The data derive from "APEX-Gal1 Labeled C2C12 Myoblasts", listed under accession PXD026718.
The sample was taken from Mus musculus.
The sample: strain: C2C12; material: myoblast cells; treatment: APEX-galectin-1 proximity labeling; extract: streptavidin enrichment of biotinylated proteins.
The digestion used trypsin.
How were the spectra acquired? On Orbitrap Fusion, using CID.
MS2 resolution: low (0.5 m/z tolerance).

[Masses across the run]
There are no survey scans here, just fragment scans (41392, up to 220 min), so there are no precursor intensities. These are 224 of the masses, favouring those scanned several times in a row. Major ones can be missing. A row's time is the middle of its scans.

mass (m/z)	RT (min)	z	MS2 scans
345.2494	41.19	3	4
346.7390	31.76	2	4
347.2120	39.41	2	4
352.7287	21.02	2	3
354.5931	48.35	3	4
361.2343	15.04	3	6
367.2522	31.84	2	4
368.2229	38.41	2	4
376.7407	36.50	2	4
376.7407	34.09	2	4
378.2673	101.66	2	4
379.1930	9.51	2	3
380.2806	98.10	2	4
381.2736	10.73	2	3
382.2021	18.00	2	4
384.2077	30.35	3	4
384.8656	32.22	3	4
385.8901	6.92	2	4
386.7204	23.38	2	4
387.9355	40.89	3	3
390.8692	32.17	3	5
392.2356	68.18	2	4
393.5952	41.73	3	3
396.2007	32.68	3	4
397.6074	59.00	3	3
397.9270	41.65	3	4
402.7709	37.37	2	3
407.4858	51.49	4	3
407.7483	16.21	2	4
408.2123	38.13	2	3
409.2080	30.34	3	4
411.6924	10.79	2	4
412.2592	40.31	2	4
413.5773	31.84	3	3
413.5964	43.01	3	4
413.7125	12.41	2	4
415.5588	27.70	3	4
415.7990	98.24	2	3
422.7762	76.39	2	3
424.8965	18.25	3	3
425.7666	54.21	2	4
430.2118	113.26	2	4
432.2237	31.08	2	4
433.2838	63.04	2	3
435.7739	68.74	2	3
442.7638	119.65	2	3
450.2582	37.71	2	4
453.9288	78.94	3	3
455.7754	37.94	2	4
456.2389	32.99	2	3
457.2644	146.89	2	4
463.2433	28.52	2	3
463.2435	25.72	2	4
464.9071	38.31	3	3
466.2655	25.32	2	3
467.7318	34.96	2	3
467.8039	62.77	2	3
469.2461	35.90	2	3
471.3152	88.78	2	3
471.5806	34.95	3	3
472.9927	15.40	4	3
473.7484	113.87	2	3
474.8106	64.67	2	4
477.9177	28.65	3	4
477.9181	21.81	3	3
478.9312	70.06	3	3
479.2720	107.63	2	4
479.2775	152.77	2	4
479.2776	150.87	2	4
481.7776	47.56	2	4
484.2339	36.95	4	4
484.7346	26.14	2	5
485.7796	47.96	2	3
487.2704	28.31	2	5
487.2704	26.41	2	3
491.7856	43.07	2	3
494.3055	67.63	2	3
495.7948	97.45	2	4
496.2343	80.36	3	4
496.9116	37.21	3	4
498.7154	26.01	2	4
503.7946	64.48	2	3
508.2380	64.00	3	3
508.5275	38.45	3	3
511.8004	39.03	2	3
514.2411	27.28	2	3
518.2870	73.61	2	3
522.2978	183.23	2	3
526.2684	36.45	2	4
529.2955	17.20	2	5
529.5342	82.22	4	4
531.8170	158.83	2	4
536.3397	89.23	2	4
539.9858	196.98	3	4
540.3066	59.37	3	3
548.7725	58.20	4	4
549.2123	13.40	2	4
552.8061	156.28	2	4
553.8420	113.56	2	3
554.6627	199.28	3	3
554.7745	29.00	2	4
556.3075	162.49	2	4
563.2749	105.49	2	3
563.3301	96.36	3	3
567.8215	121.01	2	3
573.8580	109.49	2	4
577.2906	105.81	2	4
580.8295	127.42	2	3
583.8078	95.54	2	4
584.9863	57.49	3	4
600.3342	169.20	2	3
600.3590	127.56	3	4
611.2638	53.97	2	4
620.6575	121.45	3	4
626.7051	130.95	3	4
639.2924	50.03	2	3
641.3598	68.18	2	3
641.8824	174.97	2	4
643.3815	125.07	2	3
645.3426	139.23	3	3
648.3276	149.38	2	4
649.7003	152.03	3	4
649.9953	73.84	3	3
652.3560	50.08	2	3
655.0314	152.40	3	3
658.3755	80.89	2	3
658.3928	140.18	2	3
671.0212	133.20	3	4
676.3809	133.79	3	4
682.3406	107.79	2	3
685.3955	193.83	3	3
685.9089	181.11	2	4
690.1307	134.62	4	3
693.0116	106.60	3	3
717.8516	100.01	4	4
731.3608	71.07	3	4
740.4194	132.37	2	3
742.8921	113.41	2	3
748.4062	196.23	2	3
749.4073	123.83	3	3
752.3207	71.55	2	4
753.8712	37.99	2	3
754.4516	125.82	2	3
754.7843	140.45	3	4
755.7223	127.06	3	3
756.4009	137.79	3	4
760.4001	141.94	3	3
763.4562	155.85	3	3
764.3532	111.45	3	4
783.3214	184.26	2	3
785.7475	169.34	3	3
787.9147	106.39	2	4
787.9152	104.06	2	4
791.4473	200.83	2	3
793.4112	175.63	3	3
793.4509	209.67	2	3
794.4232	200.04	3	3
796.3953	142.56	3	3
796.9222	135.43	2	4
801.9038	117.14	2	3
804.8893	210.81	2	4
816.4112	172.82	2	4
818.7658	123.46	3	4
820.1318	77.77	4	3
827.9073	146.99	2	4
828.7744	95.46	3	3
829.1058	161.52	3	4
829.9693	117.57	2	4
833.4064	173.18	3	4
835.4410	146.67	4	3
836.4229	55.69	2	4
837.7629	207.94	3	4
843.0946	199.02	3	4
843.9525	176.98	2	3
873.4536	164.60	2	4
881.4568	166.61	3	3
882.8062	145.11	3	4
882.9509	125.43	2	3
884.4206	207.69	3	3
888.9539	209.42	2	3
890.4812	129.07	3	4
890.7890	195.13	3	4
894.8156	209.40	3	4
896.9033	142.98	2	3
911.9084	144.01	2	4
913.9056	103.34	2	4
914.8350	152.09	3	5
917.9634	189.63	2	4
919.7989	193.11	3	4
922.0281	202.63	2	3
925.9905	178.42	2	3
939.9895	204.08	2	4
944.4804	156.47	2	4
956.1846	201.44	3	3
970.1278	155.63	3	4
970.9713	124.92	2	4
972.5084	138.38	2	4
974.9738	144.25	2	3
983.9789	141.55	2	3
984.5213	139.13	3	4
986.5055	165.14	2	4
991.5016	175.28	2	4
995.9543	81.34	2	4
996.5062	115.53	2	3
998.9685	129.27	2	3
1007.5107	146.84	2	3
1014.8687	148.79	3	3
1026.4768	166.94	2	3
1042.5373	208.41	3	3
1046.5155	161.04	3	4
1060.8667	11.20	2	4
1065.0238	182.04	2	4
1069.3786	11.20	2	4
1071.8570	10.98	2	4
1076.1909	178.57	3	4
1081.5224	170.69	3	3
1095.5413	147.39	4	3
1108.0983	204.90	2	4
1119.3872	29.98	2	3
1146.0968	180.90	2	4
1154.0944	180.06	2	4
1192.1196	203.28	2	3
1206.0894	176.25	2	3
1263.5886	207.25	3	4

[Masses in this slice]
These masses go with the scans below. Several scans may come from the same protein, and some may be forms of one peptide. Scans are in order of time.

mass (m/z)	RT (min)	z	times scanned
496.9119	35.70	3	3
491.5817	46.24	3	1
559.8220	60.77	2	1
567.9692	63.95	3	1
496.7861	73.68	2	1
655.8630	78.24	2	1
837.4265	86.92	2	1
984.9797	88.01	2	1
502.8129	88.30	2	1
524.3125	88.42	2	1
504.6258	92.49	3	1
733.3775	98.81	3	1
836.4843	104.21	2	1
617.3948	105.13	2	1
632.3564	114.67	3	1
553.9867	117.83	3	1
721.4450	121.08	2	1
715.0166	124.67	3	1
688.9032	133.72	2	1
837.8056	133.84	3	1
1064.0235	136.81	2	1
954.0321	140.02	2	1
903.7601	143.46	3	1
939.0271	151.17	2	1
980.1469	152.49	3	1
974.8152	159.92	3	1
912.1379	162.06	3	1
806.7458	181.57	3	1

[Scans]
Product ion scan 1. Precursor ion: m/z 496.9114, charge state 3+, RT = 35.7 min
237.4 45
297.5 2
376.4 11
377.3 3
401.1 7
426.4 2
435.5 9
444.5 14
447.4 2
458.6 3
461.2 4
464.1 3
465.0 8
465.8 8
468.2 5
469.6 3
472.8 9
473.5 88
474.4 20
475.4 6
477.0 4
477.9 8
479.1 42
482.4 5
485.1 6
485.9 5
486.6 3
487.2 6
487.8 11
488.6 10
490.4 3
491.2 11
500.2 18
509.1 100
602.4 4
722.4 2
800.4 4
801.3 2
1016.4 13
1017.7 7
Ions assigned:
  376.4 y1
  473.5 y2
  237.4 y2++
  602.4 y3
  800.4 b7
  444.5 b8++
  1016.4 b9
  509.1 b9++
  435.5 b8-H2O++
  500.2 b9-H2O++ or b9-NH3++
  491.2 parent-H2O+++
  474.4 y2 isotope
  801.3 b7 isotope
Hits:
1) LHSGEM(ox)ESEPK(tmt) (35%)
2) other (65%)
Source protein: Vascular cell adhesion protein 1 (Vcam1, P29533), if the peptide is right

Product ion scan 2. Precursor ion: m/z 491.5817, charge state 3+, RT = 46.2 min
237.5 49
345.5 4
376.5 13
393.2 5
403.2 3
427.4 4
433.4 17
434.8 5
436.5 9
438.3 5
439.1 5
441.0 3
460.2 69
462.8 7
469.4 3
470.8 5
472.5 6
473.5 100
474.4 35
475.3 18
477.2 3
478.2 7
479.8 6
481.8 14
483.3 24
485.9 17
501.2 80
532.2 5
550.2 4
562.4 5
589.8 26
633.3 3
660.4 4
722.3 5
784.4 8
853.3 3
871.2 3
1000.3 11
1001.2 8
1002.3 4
Ions assigned:
  376.5 y1
  473.5 y2
  237.5 y2++
  345.5 y4++
  784.4 b7
  436.5 b8++
  1000.3 b9
  501.2 b9++
  427.4 b8-H2O++
  485.9 parent-H2O+++
  474.4 y2 isotope
  1001.2 b9 isotope
Hits:
1) LHSGEMESEPK(tmt) (80%)
2) other (20%)
Source protein: Vascular cell adhesion protein 1 (Vcam1, P29533), if the peptide is right

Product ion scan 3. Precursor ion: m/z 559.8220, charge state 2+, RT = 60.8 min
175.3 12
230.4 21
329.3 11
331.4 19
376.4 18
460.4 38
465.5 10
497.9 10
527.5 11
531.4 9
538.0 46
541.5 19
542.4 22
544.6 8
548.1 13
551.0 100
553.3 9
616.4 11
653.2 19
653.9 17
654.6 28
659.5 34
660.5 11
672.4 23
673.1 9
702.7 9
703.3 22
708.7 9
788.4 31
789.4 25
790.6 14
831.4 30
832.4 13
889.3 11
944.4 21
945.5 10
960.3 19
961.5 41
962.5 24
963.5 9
Ions assigned:
  175.3 y1
  659.5 y6
  788.4 y7
  331.4 b1
  460.4 b2
  616.4 b4
  703.3 b5
  831.4 b6
  944.4 b7
  541.5 b3-H2O
  531.4 a3
  542.4 y5-H2O or b3-NH3
  551.0 parent-H2O++
  660.5 y6 isotope
  832.4 b6 isotope
  945.5 b7 isotope
Hits:
1) (tmt)-TEVGSQLR (98%)
Source protein: Vascular cell adhesion protein 1 (Vcam1, P29533)

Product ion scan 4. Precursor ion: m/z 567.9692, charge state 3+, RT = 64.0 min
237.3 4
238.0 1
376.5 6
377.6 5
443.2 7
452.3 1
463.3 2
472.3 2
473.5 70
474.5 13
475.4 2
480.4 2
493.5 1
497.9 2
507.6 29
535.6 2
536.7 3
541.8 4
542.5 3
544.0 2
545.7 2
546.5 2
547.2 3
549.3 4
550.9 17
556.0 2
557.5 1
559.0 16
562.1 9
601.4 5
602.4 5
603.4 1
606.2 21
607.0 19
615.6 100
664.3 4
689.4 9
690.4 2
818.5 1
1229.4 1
Ions assigned:
  376.5 y1
  473.5 y2
  237.3 y2++
  689.4 y4
  818.5 y5
  480.4 b2
  443.2 b6++
  507.6 b7++
  550.9 b8++
  615.6 b9++
  664.3 b10++
  549.3 b3-H2O
  541.8 b8-H2O++
  606.2 b9-H2O++ or b4-H2O
  562.1 parent-H2O+++
  474.5 y2 isotope
  690.4 y4 isotope
Hits:
1) (tmt)-LHSGEMESEPK(tmt) (99%)
Source protein: Vascular cell adhesion protein 1 (Vcam1, P29533)

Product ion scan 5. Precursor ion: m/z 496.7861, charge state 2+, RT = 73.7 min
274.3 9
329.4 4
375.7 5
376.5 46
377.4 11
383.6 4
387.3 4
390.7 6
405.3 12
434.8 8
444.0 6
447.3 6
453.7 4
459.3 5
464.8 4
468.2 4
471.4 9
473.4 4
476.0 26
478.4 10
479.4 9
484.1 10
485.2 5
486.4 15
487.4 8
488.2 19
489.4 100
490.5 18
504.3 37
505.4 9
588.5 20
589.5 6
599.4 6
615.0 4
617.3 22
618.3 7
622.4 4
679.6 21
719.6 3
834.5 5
Ions assigned:
  376.5 y1
  489.4 y2
  588.5 y3
  719.6 y4
  834.5 y5
  274.3 b3
  405.3 b4
  504.3 b5
  617.3 b6
  471.4 y2-H2O
  387.3 b4-H2O
  486.4 b5-H2O
  599.4 b6-H2O
  488.2 parent-H2O++
  377.4 y1 isotope
  490.5 y2 isotope
  505.4 b5 isotope
  589.5 y3 isotope
  618.3 b6 isotope
Hits:
1) TGDMVLK(tmt) (99%)
Source protein: Vascular cell adhesion protein 1 (Vcam1, P29533)

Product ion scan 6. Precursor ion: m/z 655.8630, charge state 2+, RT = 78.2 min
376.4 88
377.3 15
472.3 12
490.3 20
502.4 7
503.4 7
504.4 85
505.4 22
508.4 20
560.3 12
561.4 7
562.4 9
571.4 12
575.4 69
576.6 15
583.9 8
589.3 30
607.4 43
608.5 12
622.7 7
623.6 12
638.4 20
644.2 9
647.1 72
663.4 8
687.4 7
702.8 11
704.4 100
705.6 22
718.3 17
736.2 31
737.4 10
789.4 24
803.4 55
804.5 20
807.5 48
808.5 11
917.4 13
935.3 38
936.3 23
Ions assigned:
  376.4 y1
  504.4 y2
  575.4 y3
  704.4 y4
  803.4 y5
  502.4 y7++
  583.9 y8++
  508.4 b5
  607.4 b6
  736.2 b7
  807.5 b8
  935.3 b9
  687.4 y4-NH3
  490.3 b5-H2O
  589.3 b6-H2O
  718.3 b7-H2O
  789.4 b8-H2O
  917.4 b9-H2O
  647.1 parent-H2O++
  505.4 y2 isotope
  576.6 y3 isotope
  608.5 b6 isotope
  705.6 y4 isotope
  737.4 b7 isotope
  804.5 y5 isotope
  808.5 b8 isotope
  936.3 b9 isotope
Hits:
1) GSYSLVEAQK(tmt) (99%)
Source protein: Vascular cell adhesion protein 1 (Vcam1, P29533)

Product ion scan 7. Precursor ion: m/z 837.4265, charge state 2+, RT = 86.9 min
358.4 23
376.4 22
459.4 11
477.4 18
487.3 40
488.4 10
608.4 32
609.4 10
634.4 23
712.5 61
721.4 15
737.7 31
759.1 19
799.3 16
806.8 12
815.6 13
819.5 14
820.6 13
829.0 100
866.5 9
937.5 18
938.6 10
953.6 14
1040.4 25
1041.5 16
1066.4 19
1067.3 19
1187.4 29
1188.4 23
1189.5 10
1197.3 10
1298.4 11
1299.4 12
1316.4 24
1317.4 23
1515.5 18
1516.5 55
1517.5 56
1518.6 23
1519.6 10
Ions assigned:
  376.4 y1
  477.4 y2
  608.4 y3
  737.7 y4
  866.5 y5
  953.6 y6
  1040.4 y7
  1187.4 y8
  487.3 b2
  634.4 b3
  721.4 b4
  937.5 b6
  1066.4 b7
  1197.3 b8
  358.4 b1 or y1-H2O
  459.4 a2 or y2-H2O
  488.4 b2 isotope
  609.4 y3 isotope
  938.6 b6 isotope
  1041.5 y7 isotope
  1188.4 y8 isotope
Hits:
1) (tmt)-QEFSSEEMTK(tmt) (99%)
Source protein: Vascular cell adhesion protein 1 (Vcam1, P29533)

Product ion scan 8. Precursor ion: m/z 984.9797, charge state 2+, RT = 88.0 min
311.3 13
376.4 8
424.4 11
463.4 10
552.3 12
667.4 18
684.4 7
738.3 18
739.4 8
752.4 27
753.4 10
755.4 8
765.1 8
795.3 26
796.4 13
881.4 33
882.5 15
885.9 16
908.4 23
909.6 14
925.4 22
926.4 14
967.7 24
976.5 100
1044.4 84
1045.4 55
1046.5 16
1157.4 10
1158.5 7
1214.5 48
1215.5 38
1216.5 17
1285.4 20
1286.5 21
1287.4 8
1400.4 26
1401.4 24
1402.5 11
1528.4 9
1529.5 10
Ions assigned:
  376.4 y1
  463.4 y2
  752.4 y4
  881.4 y5
  1044.4 y6
  1157.4 y7
  1214.5 y8
  1285.4 y9
  1400.4 y10
  1528.4 y11
  765.1 y11++
  885.9 y13++
  684.4 b6
  755.4 b7
  925.4 b9
  552.3 b5-NH3
  667.4 b6-NH3
  738.3 b7-NH3
  795.3 b8-NH3
  908.4 b9-NH3
  739.4 b7-NH3 isotope
  753.4 y4 isotope
  796.4 b8-NH3 isotope
  882.5 y5 isotope
  926.4 b9 isotope
  1045.4 y6 isotope
  1158.5 y7 isotope
  1215.5 y8 isotope
  1401.4 y10 isotope
  1529.5 y11 isotope
Hits:
1) QAQLQDAGIYEC(cam)ESK(tmt) (99%)
Source protein: Vascular cell adhesion protein 1 (Vcam1, P29533)

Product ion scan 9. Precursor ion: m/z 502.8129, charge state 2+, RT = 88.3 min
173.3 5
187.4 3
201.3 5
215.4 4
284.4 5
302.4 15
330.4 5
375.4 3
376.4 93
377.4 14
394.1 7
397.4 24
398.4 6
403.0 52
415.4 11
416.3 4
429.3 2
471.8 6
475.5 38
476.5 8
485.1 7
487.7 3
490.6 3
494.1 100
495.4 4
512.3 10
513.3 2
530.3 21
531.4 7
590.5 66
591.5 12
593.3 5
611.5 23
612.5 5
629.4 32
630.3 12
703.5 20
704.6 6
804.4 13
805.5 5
Ions assigned:
  376.4 y1
  475.5 y2
  590.5 y3
  703.5 y4
  804.4 y5
  403.0 y5++
  201.3 b2
  302.4 b3
  415.4 b4
  530.3 b5
  629.4 b6
  397.4 b4-H2O
  512.3 b5-H2O
  611.5 b6-H2O
  173.3 a2
  494.1 parent-H2O++
  377.4 y1 isotope
  398.4 b4-H2O isotope
  416.3 b4 isotope
  476.5 y2 isotope
  513.3 b5-H2O isotope
  531.4 b5 isotope
  591.5 y3 isotope
  612.5 b6-H2O isotope
  630.3 b6 isotope
  704.6 y4 isotope
  805.5 y5 isotope
Hits:
1) SLTLDVK(tmt) (99%)
Source protein: Vascular cell adhesion protein 1 (Vcam1, P29533)

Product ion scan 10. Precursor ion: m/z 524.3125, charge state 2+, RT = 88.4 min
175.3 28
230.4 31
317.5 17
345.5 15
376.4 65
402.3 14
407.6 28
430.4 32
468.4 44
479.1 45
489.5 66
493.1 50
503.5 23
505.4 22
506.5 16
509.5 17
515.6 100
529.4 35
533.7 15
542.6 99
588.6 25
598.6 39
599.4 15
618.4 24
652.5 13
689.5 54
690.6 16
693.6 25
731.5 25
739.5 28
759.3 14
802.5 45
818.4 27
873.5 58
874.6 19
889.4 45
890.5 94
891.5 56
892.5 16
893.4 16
Ions assigned:
  175.3 y1
  618.4 y5
  731.5 y6
  430.4 b2
  529.4 b3
  689.5 b4
  802.5 b5
  873.5 b6
  402.3 a2
  515.6 parent-H2O++
  690.6 b4 isotope
  874.6 b6 isotope
Hits:
1) (tmt)-SLVC(cam)LAR (98%)
Source protein: Vascular cell adhesion protein 1 (Vcam1, P29533)

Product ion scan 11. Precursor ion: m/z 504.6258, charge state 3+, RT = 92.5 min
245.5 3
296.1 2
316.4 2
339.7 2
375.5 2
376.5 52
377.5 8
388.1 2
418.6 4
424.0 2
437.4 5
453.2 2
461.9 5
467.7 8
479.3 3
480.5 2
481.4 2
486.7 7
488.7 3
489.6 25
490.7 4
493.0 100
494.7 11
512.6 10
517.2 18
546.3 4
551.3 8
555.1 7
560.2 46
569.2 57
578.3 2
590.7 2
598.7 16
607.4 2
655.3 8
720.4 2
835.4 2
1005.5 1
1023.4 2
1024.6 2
Ions assigned:
  376.5 y1
  489.6 y2
  245.5 y2++
  590.7 y3
  517.2 y7++
  479.3 b4
  607.4 b5
  720.4 b6
  835.4 b7
  418.6 b7++
  461.9 b8++
  512.6 b9++
  569.2 b10++
  560.2 b10-H2O++
  377.5 y1 isotope
  490.7 y2 isotope
Hits:
1) LHIDQIDSTLK(tmt) (99%)
Source protein: Vascular cell adhesion protein 1 (Vcam1, P29533)

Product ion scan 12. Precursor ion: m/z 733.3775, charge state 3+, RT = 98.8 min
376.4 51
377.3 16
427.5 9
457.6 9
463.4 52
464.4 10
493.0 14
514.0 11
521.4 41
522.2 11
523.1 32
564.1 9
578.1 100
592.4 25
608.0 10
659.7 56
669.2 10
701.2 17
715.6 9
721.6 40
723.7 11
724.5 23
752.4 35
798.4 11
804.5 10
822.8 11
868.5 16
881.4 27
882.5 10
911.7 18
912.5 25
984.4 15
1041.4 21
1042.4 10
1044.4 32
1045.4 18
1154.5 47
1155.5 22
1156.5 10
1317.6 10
Relative to scan 8, the neutral mass is about 229.17 Da heavier. Recurring here: scan 8's y1, y2, y4, y5 and y6. Moved by the same mass: that scan's b7 to 984.4, b9 to 1154.5.
Ions assigned:
  376.4 y1
  463.4 y2
  592.4 y3
  752.4 y4
  881.4 y5
  1044.4 y6
  523.1 y6++
  608.0 y8++
  701.2 y10++
  798.4 b5
  984.4 b7
  493.0 b7++
  1041.4 b8
  521.4 b8++
  1154.5 b9
  578.1 b9++
  1317.6 b10
  659.7 b10++
  723.7 b11++
  868.5 b13++
  377.3 y1 isotope
  464.4 y2 isotope
  882.5 y5 isotope
  1042.4 b8 isotope
  1045.4 y6 isotope
  1155.5 b9 isotope
Hits:
1) (tmt)-QAQLQDAGIYEC(cam)ESK(tmt) (99%)
Source protein: Vascular cell adhesion protein 1 (Vcam1, P29533)

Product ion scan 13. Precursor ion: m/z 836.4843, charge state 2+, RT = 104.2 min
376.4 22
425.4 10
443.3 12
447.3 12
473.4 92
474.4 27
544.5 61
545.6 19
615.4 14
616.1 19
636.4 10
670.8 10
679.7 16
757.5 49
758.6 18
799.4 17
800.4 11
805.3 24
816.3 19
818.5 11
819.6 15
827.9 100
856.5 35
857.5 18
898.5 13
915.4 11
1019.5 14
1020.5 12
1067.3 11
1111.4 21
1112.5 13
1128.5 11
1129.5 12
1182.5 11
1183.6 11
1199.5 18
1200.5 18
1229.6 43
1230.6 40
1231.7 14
Ions assigned:
  376.4 y1
  473.4 y2
  544.5 y3
  757.5 y5
  856.5 y6
  1019.5 y7
  1229.6 y9
  615.4 y9++
  443.3 b4
  816.3 b7
  915.4 b8
  1128.5 b10
  1199.5 b11
  636.4 b6-NH3
  799.4 b7-NH3
  898.5 b8-NH3
  1111.4 b10-NH3
  1182.5 b11-NH3
  827.9 parent-H2O++
  474.4 y2 isotope
  545.6 y3 isotope
  758.6 y5 isotope
  800.4 b7-NH3 isotope
  857.5 y6 isotope
  1112.5 b10-NH3 isotope
  1230.6 y9 isotope
Hits:
1) QSVQPLYVNVAPK(tmt) (99%)
Source protein: Vascular cell adhesion protein 1 (Vcam1, P29533)

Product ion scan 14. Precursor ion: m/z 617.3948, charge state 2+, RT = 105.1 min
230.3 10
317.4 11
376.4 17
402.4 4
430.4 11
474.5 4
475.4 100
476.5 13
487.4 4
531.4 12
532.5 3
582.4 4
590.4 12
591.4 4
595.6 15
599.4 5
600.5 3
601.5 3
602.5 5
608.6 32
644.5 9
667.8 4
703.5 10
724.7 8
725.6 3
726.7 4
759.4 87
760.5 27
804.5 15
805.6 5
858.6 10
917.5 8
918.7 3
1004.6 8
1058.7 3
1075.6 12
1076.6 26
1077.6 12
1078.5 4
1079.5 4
Against scan 9, the neutral mass is about 229.16 Da heavier. Recurring here: scan 9's y1, y2, y3, y4 and y5. Moved by the same mass: that scan's b2 to 430.4, b3 to 531.4, b4 to 644.5, b5 to 759.4, b6 to 858.6.
Ions assigned:
  376.4 y1
  475.4 y2
  590.4 y3
  703.5 y4
  804.5 y5
  917.5 y6
  317.4 b1
  430.4 b2
  531.4 b3
  644.5 b4
  759.4 b5
  858.6 b6
  402.4 a2
  608.6 parent-H2O++
  476.5 y2 isotope
  532.5 b3 isotope
  591.4 y3 isotope
  760.5 b5 isotope
  805.6 y5 isotope
  918.7 y6 isotope
Hits:
1) (tmt)-SLTLDVK(tmt) (99%)
Source protein: Vascular cell adhesion protein 1 (Vcam1, P29533)

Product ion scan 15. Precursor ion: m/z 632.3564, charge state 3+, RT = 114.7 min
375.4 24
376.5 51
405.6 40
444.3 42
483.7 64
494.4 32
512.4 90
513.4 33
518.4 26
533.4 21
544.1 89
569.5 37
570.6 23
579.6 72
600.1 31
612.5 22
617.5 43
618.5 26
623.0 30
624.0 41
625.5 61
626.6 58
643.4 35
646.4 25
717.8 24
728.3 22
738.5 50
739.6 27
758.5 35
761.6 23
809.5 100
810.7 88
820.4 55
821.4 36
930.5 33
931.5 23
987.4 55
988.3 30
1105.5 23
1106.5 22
Ions assigned:
  375.4 y3
  512.4 y4
  625.5 y5
  738.5 y6
  809.5 y7
  483.7 y9++
  569.5 y11++
  761.6 y15++
  643.4 b5
  758.5 b6
  930.5 b8
  494.4 b9++
  544.1 b10++
  579.6 b11++
  513.4 y4 isotope
  739.6 y6 isotope
  931.5 b8 isotope
Hits:
1) (tmt)-GSLGVDGDGVALLHVTR (99%)
Source protein: Protein FAM234A (Fam234a, Q8C0Z1)

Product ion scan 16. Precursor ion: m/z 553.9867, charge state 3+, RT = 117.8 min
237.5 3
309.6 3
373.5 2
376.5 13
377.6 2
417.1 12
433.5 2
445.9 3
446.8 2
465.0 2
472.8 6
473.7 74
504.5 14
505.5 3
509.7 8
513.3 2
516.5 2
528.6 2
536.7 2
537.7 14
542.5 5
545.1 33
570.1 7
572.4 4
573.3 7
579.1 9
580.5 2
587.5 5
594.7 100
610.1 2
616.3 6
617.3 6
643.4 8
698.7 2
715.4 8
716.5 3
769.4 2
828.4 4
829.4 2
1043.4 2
Ions assigned:
  376.5 y1
  473.7 y2
  545.1 y8++
  572.4 b3
  537.7 b8++
  594.7 y9++ or b9++
  377.6 y1 isotope
Hits:
1) (tmt)-QDVSPFGNIPK(tmt) (30%)
2) other (70%)
Source protein: Glypican-5 (Gpc5, Q8CAL5), if the peptide is right

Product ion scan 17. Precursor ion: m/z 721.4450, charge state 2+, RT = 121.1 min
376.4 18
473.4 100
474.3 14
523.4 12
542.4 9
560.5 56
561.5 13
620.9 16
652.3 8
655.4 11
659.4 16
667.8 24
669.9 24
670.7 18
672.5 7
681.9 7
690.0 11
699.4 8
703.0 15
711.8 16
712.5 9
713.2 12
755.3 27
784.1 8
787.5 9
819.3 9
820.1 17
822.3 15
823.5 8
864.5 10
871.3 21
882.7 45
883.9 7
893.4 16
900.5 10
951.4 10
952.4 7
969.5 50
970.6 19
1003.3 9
Ions assigned:
  376.4 y1
  473.4 y2
  560.5 y3
  659.4 y4
  787.5 y5
  900.5 y6
  655.4 b6
  882.7 b8
  969.5 b9
  864.5 b8-H2O
  542.4 b5 or y3-H2O
  712.5 parent-H2O++
  474.3 y2 isotope
  561.5 y3 isotope
  970.6 b9 isotope
Hits:
1) SVELIIQVSPK(tmt) (99%)
Source protein: Vascular cell adhesion protein 1 (Vcam1, P29533)

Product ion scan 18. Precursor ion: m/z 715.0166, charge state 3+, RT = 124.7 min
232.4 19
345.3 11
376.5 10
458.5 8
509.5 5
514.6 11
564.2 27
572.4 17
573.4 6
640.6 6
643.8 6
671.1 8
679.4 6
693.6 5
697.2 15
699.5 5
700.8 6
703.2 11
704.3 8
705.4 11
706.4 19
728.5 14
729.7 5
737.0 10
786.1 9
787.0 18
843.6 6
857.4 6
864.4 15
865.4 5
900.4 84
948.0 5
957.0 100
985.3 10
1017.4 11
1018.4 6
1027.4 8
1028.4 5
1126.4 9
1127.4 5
Ions assigned:
  232.4 y2
  345.3 y3
  458.5 y4
  572.4 y5
  728.5 y7
  857.4 y8
  1017.4 y9
  509.5 y9++
  640.6 y11++
  864.4 b6
  1027.4 b7
  1126.4 b8
  564.2 b8++
  643.8 b9++
  737.0 b11++
  786.1 b12++
  843.6 b13++
  900.4 b14++
  985.3 b16++
  699.5 b10-H2O++
  573.4 y5 isotope
  729.7 y7 isotope
  865.4 b6 isotope
  1018.4 y9 isotope
  1028.4 b7 isotope
  1127.4 b8 isotope
Hits:
1) (tmt)-M(ox)EDSGVYVC(cam)EGVNLIGR (99%)
Source protein: Vascular cell adhesion protein 1 (Vcam1, P29533)

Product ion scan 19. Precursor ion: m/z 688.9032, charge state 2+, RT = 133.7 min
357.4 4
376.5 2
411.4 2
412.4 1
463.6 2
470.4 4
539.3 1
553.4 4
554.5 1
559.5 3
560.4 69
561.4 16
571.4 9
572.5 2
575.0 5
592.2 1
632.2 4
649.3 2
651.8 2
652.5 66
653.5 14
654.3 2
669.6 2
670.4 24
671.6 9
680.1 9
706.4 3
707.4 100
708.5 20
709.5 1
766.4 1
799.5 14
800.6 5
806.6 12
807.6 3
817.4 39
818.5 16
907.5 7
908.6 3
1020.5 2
Ions assigned:
  463.6 y2
  560.4 y3
  707.4 y4
  806.6 y5
  907.5 y6
  575.0 y8++
  357.4 b3
  470.4 b4
  571.4 b5
  670.4 b6
  817.4 b7
  553.4 b5-H2O
  652.5 b6-H2O
  799.5 b7-H2O
  680.1 parent-H2O++
  554.5 b5-H2O isotope
  561.4 y3 isotope
  572.5 b5 isotope
  653.5 b6-H2O isotope
  671.6 b6 isotope
  708.5 y4 isotope
  800.6 b7-H2O isotope
  807.6 y5 isotope
  818.5 b7 isotope
  908.6 y6 isotope
Hits:
1) DIQLTVFPSK(tmt) (99%)
Source protein: Vascular cell adhesion protein 1 (Vcam1, P29533)

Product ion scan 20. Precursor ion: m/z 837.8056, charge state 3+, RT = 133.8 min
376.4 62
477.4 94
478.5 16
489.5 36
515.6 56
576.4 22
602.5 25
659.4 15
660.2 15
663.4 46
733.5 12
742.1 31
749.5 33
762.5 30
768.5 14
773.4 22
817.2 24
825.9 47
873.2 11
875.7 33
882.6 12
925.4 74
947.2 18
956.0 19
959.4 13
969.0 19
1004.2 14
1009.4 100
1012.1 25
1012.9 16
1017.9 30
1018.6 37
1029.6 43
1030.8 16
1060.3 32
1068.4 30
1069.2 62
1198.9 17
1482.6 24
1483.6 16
Ions assigned:
  376.4 y1
  477.4 y2
  576.4 y3
  663.4 y4
  762.5 y5
  1029.6 y8
  515.6 y8++
  768.5 b7
  1482.6 b15
  742.1 b15++
  925.4 b19++
  969.0 b20++
  1017.9 b21++
  1068.4 b22++
  875.7 y6 or b18++
  478.5 y2 isotope
  1483.6 b15 isotope
Hits:
1) HAAYVLLTGPASSDVPGLVSVTK(tmt) (90%)
Source protein: Protein FAM234A (Fam234a, Q8C0Z1)

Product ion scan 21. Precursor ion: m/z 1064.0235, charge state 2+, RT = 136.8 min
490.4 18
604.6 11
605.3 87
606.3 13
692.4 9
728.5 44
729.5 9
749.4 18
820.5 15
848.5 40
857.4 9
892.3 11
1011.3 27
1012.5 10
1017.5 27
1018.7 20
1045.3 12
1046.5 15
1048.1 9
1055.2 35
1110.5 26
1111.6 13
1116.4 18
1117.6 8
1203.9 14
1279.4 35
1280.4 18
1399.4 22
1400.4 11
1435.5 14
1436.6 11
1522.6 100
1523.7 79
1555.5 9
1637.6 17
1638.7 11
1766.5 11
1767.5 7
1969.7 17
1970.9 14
Against scan 18, the neutral mass is about 16.00 Da lighter. The peaks in common include that scan's y7, y8 and y9. Moved by the same mass: scan 18's b6 to 848.5, b7 to 1011.3, b8 to 1110.5.
Ions assigned:
  728.5 y7
  857.4 y8
  1017.5 y9
  1116.4 y10
  1279.4 y11
  1435.5 y13
  1522.6 y14
  1637.6 y15
  1766.5 y16
  490.4 b2
  605.3 b3
  692.4 b4
  749.4 b5
  848.5 b6
  1011.3 b7
  1110.5 b8
  1399.4 b10
  1555.5 b12
  820.5 a6
  1055.2 parent-H2O++
  606.3 b3 isotope
  729.5 y7 isotope
  1012.5 b7 isotope
  1018.7 y9 isotope
  1111.6 b8 isotope
  1117.6 y10 isotope
  1280.4 y11 isotope
  1400.4 b10 isotope
  1436.6 y13 isotope
  1523.7 y14 isotope
  1638.7 y15 isotope
  1767.5 y16 isotope
Hits:
1) (tmt)-MEDSGVYVC(cam)EGVNLIGR (99%)
Source protein: Vascular cell adhesion protein 1 (Vcam1, P29533)

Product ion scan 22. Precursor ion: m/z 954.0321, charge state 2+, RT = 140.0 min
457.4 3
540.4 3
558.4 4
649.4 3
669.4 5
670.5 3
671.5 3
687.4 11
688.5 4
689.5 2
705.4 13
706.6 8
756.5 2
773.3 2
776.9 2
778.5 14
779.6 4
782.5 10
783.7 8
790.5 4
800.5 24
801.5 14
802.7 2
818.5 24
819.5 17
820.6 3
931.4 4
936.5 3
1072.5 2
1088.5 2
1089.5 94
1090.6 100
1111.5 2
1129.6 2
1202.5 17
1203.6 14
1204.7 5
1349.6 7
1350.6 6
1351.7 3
Ions assigned:
  649.4 y4
  778.5 y5
  1089.5 y8
  1202.5 y9
  457.4 b4
  558.4 b5
  705.4 b6
  818.5 b7
  1129.6 b10
  540.4 b5-H2O
  687.4 b6-H2O
  800.5 b7-H2O
  790.5 a7
  688.5 b6-H2O isotope
  706.6 b6 isotope
  779.6 y5 isotope
  801.5 b7-H2O isotope
  1203.6 y9 isotope
Hits:
1) ILETTFIPTIEDTGK(tmt) (99%)
Source protein: Vascular cell adhesion protein 1 (Vcam1, P29533)

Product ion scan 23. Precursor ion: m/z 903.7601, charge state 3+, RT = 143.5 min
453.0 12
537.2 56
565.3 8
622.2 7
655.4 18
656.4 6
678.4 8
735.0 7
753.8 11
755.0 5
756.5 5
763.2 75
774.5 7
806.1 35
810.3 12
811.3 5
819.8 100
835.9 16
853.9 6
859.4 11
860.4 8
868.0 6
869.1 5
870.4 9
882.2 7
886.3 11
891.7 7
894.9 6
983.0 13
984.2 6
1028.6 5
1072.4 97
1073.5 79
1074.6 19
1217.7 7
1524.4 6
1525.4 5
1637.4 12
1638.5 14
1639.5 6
Ions assigned:
  565.3 y4
  678.4 y5
  453.0 y7++
  1072.4 y9
  537.2 y9++
  655.4 b7
  756.5 b8
  1524.4 b15
  763.2 b15++
  819.8 b16++
  868.0 b17++
  753.8 b15-H2O++
  810.3 b16-H2O++
  886.3 b9-NH3 or y7-H2O
  656.4 b7 isotope
  1073.5 y9 isotope
  1525.4 b15 isotope
Hits:
1) LQEGGAVTM(ox)TC(cam)SSEGLPAPEIFWGR (90%)
Source protein: Vascular cell adhesion protein 1 (Vcam1, P29533)

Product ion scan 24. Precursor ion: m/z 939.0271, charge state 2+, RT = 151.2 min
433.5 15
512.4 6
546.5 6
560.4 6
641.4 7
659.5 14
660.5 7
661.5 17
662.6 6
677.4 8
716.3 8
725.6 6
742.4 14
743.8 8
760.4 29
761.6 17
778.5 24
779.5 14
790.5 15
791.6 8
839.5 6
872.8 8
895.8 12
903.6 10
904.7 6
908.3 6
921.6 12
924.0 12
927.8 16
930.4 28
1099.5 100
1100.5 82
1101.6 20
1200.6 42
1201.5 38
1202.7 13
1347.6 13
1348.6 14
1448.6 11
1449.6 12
Ions assigned:
  433.5 y2
  546.5 y3
  661.5 y4
  790.5 y5
  903.6 y6
  1099.5 y8
  1200.6 y9
  1347.6 y10
  1448.6 y11
  895.8 y14++
  677.4 b6
  778.5 b7
  512.4 b5-H2O
  659.5 b6-H2O
  760.4 b7-H2O
  930.4 parent-H2O++
  660.5 b6-H2O isotope
  662.6 y4 isotope
  779.5 b7 isotope
  791.6 y5 isotope
  904.7 y6 isotope
  1100.5 y8 isotope
  1201.5 y9 isotope
  1449.6 y11 isotope
Hits:
1) SLEVTFTPVIEDIGK(tmt) (99%)
Source protein: Vascular cell adhesion protein 1 (Vcam1, P29533)

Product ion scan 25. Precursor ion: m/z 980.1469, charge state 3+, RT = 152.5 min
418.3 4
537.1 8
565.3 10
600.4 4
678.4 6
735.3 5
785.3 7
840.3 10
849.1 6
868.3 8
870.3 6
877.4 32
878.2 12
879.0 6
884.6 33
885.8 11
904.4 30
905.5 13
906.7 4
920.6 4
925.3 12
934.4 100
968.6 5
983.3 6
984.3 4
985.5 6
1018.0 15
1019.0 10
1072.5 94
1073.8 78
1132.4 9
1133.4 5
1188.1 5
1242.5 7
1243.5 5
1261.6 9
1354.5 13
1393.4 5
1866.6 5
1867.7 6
Relative to scan 23, the neutral mass is about 229.16 Da heavier. Shared peaks include scan 23's y4, y5 and y9. Shifted by that mass, divided by the ion's charge: scan 23's b7 to 884.6, b8 to 985.5, b15++ to 877.4, b16++ to 934.4.
Ions assigned:
  418.3 y3
  565.3 y4
  678.4 y5
  904.4 y7
  1072.5 y9
  1242.5 y11
  600.4 b3
  785.3 b6
  884.6 b7
  985.5 b8
  1132.4 b9
  1393.4 b11
  849.1 b14++
  877.4 b15++
  1866.6 b16
  934.4 b16++
  1018.0 b18++
  868.3 b15-H2O++
  840.3 b14-H2O++ or b14-NH3++
  925.3 b16-H2O++ or b16-NH3++
  1354.5 b23++ or y12-NH3
  905.5 y7 isotope
  1133.4 b9 isotope
  1243.5 y11 isotope
  1867.7 b16 isotope
Hits:
1) (tmt)-LQEGGAVTM(ox)TC(cam)SSEGLPAPEIFWGR (99%)
Source protein: Vascular cell adhesion protein 1 (Vcam1, P29533)

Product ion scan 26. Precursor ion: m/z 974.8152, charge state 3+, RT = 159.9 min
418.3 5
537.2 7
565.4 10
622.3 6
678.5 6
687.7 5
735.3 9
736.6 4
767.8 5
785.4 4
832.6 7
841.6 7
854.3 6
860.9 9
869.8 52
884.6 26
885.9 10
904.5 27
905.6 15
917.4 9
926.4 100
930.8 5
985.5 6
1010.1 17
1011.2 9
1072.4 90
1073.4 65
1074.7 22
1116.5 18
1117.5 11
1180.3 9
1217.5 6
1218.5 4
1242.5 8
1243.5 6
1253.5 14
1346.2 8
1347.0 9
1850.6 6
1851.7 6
Relative to scan 25, this peptide measures about 16.00 Da lighter. Recurring here: scan 25's b7, b8, y3, y4, y5, y7, y9 and y11. Shifted by that mass, divided by the ion's charge: scan 25's b9 to 1116.5, b15++ to 869.8, b16 to 1850.6, b16++ to 926.4, b18++ to 1010.1.
Ions assigned:
  418.3 y3
  565.4 y4
  678.5 y5
  904.5 y7
  1072.4 y9
  1242.5 y11
  785.4 b6
  884.6 b7
  985.5 b8
  1116.5 b9
  869.8 b15++
  1850.6 b16
  926.4 b16++
  1010.1 b18++
  1253.5 b22++
  1346.2 b23++
  860.9 b15-H2O++ or b15-NH3++
  917.4 b16-H2O++ or b16-NH3++
  905.6 y7 isotope
  1073.4 y9 isotope
  1117.5 b9 isotope
  1243.5 y11 isotope
  1851.7 b16 isotope
Hits:
1) (tmt)-LQEGGAVTMTC(cam)SSEGLPAPEIFWGR (90%)
Source protein: Vascular cell adhesion protein 1 (Vcam1, P29533)

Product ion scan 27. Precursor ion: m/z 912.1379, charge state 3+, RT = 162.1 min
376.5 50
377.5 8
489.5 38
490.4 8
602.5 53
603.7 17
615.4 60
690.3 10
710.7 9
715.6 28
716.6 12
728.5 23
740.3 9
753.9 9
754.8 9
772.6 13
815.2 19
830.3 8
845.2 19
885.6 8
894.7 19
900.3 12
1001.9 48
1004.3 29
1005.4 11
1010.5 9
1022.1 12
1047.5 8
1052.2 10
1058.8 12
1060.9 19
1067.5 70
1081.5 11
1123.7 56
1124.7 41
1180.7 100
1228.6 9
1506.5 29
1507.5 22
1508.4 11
Ions assigned:
  376.5 y1
  489.5 y2
  602.5 y3
  715.6 y4
  1228.6 y8
  830.3 y12++
  1004.3 y15++
  1060.9 y16++
  615.4 b6
  728.5 b7
  753.9 b14++
  1010.5 b18++
  1123.7 b20++
  377.5 y1 isotope
  490.4 y2 isotope
  603.7 y3 isotope
  716.6 y4 isotope
Hits:
1) EGDTVIISC(cam)TC(cam)GNVPETWIILK(tmt) (90%)
Source protein: Vascular cell adhesion protein 1 (Vcam1, P29533)

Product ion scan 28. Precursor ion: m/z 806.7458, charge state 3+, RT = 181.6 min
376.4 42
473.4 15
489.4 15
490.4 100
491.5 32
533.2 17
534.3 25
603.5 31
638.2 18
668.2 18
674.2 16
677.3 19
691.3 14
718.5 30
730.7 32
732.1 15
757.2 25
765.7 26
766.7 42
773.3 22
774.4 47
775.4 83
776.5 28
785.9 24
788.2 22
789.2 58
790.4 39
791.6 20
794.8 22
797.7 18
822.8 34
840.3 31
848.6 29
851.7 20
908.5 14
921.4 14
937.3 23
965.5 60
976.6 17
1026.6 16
Ions assigned:
  376.4 y1
  490.4 y2
  603.5 y3
  718.5 y4
  775.4 y5
  668.2 y10++
  691.3 b6
  921.4 b8
  730.7 b12++
  822.8 b14++
  908.5 b16++
  773.3 b7-NH3
  491.5 y2 isotope
  776.5 y5 isotope
Hits:
1) LDYNNAVMYDFLALGDINK(tmt) (99%)
Source protein: Protein FAM234A (Fam234a, Q8C0Z1)

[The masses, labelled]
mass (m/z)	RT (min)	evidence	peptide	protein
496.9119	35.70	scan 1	LHSGEM(ox)ESEPK(tmt) (only a guess)	Vcam1, if the peptide is right
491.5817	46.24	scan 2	LHSGEMESEPK(tmt) (uncertain)	Vcam1, if the peptide is right
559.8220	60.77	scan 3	(tmt)-TEVGSQLR	Vcam1
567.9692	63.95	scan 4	(tmt)-LHSGEMESEPK(tmt)	Vcam1
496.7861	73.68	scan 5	TGDMVLK(tmt)	Vcam1
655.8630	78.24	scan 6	GSYSLVEAQK(tmt)	Vcam1
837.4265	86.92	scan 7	(tmt)-QEFSSEEMTK(tmt)	Vcam1
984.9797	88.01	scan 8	QAQLQDAGIYEC(cam)ESK(tmt)	Vcam1
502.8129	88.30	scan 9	SLTLDVK(tmt)	Vcam1
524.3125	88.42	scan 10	(tmt)-SLVC(cam)LAR	Vcam1
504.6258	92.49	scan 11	LHIDQIDSTLK(tmt)	Vcam1
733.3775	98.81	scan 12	(tmt)-QAQLQDAGIYEC(cam)ESK(tmt)	Vcam1
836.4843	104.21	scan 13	QSVQPLYVNVAPK(tmt)	Vcam1
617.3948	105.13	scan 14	(tmt)-SLTLDVK(tmt)	Vcam1
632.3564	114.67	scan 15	(tmt)-GSLGVDGDGVALLHVTR	Fam234a
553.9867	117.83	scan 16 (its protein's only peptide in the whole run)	(tmt)-QDVSPFGNIPK(tmt) (only a guess)	Gpc5, if the peptide is right (rests on one peptide)
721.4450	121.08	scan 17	SVELIIQVSPK(tmt)	Vcam1
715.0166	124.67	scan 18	(tmt)-M(ox)EDSGVYVC(cam)EGVNLIGR	Vcam1
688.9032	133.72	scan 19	DIQLTVFPSK(tmt)	Vcam1
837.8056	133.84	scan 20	HAAYVLLTGPASSDVPGLVSVTK(tmt)	Fam234a
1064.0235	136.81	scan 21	(tmt)-MEDSGVYVC(cam)EGVNLIGR	Vcam1
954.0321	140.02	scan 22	ILETTFIPTIEDTGK(tmt)	Vcam1
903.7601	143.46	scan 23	LQEGGAVTM(ox)TC(cam)SSEGLPAPEIFWGR	Vcam1
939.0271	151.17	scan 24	SLEVTFTPVIEDIGK(tmt)	Vcam1
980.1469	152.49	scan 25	(tmt)-LQEGGAVTM(ox)TC(cam)SSEGLPAPEIFWGR	Vcam1
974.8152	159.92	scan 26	(tmt)-LQEGGAVTMTC(cam)SSEGLPAPEIFWGR	Vcam1
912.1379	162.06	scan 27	EGDTVIISC(cam)TC(cam)GNVPETWIILK(tmt)	Vcam1
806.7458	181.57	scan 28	LDYNNAVMYDFLALGDINK(tmt)	Fam234a

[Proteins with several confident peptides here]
- Scans 3, 4, 5, 6, 7, 8, 9, 10, 11, 12, 13, 14, 17, 18, 19, 21, 22, 23, 24, 25, 26 and 27: 17 peptides of Vascular cell adhesion protein 1 (Vcam1, P29533). These scans cover residues 162-171, 177-191, 199-209, 236-260, 283-299, 465-497, 500-512, 591-611, 615-636, 641-647, 657-686 and 727-736 of its 739 residues. Scans 1 and 2 may belong here too.
- Scans 15, 20 and 28: 3 peptides of Protein FAM234A (Fam234a, Q8C0Z1). These scans cover residues 84-102, 257-273 and 494-516 of its 555 residues.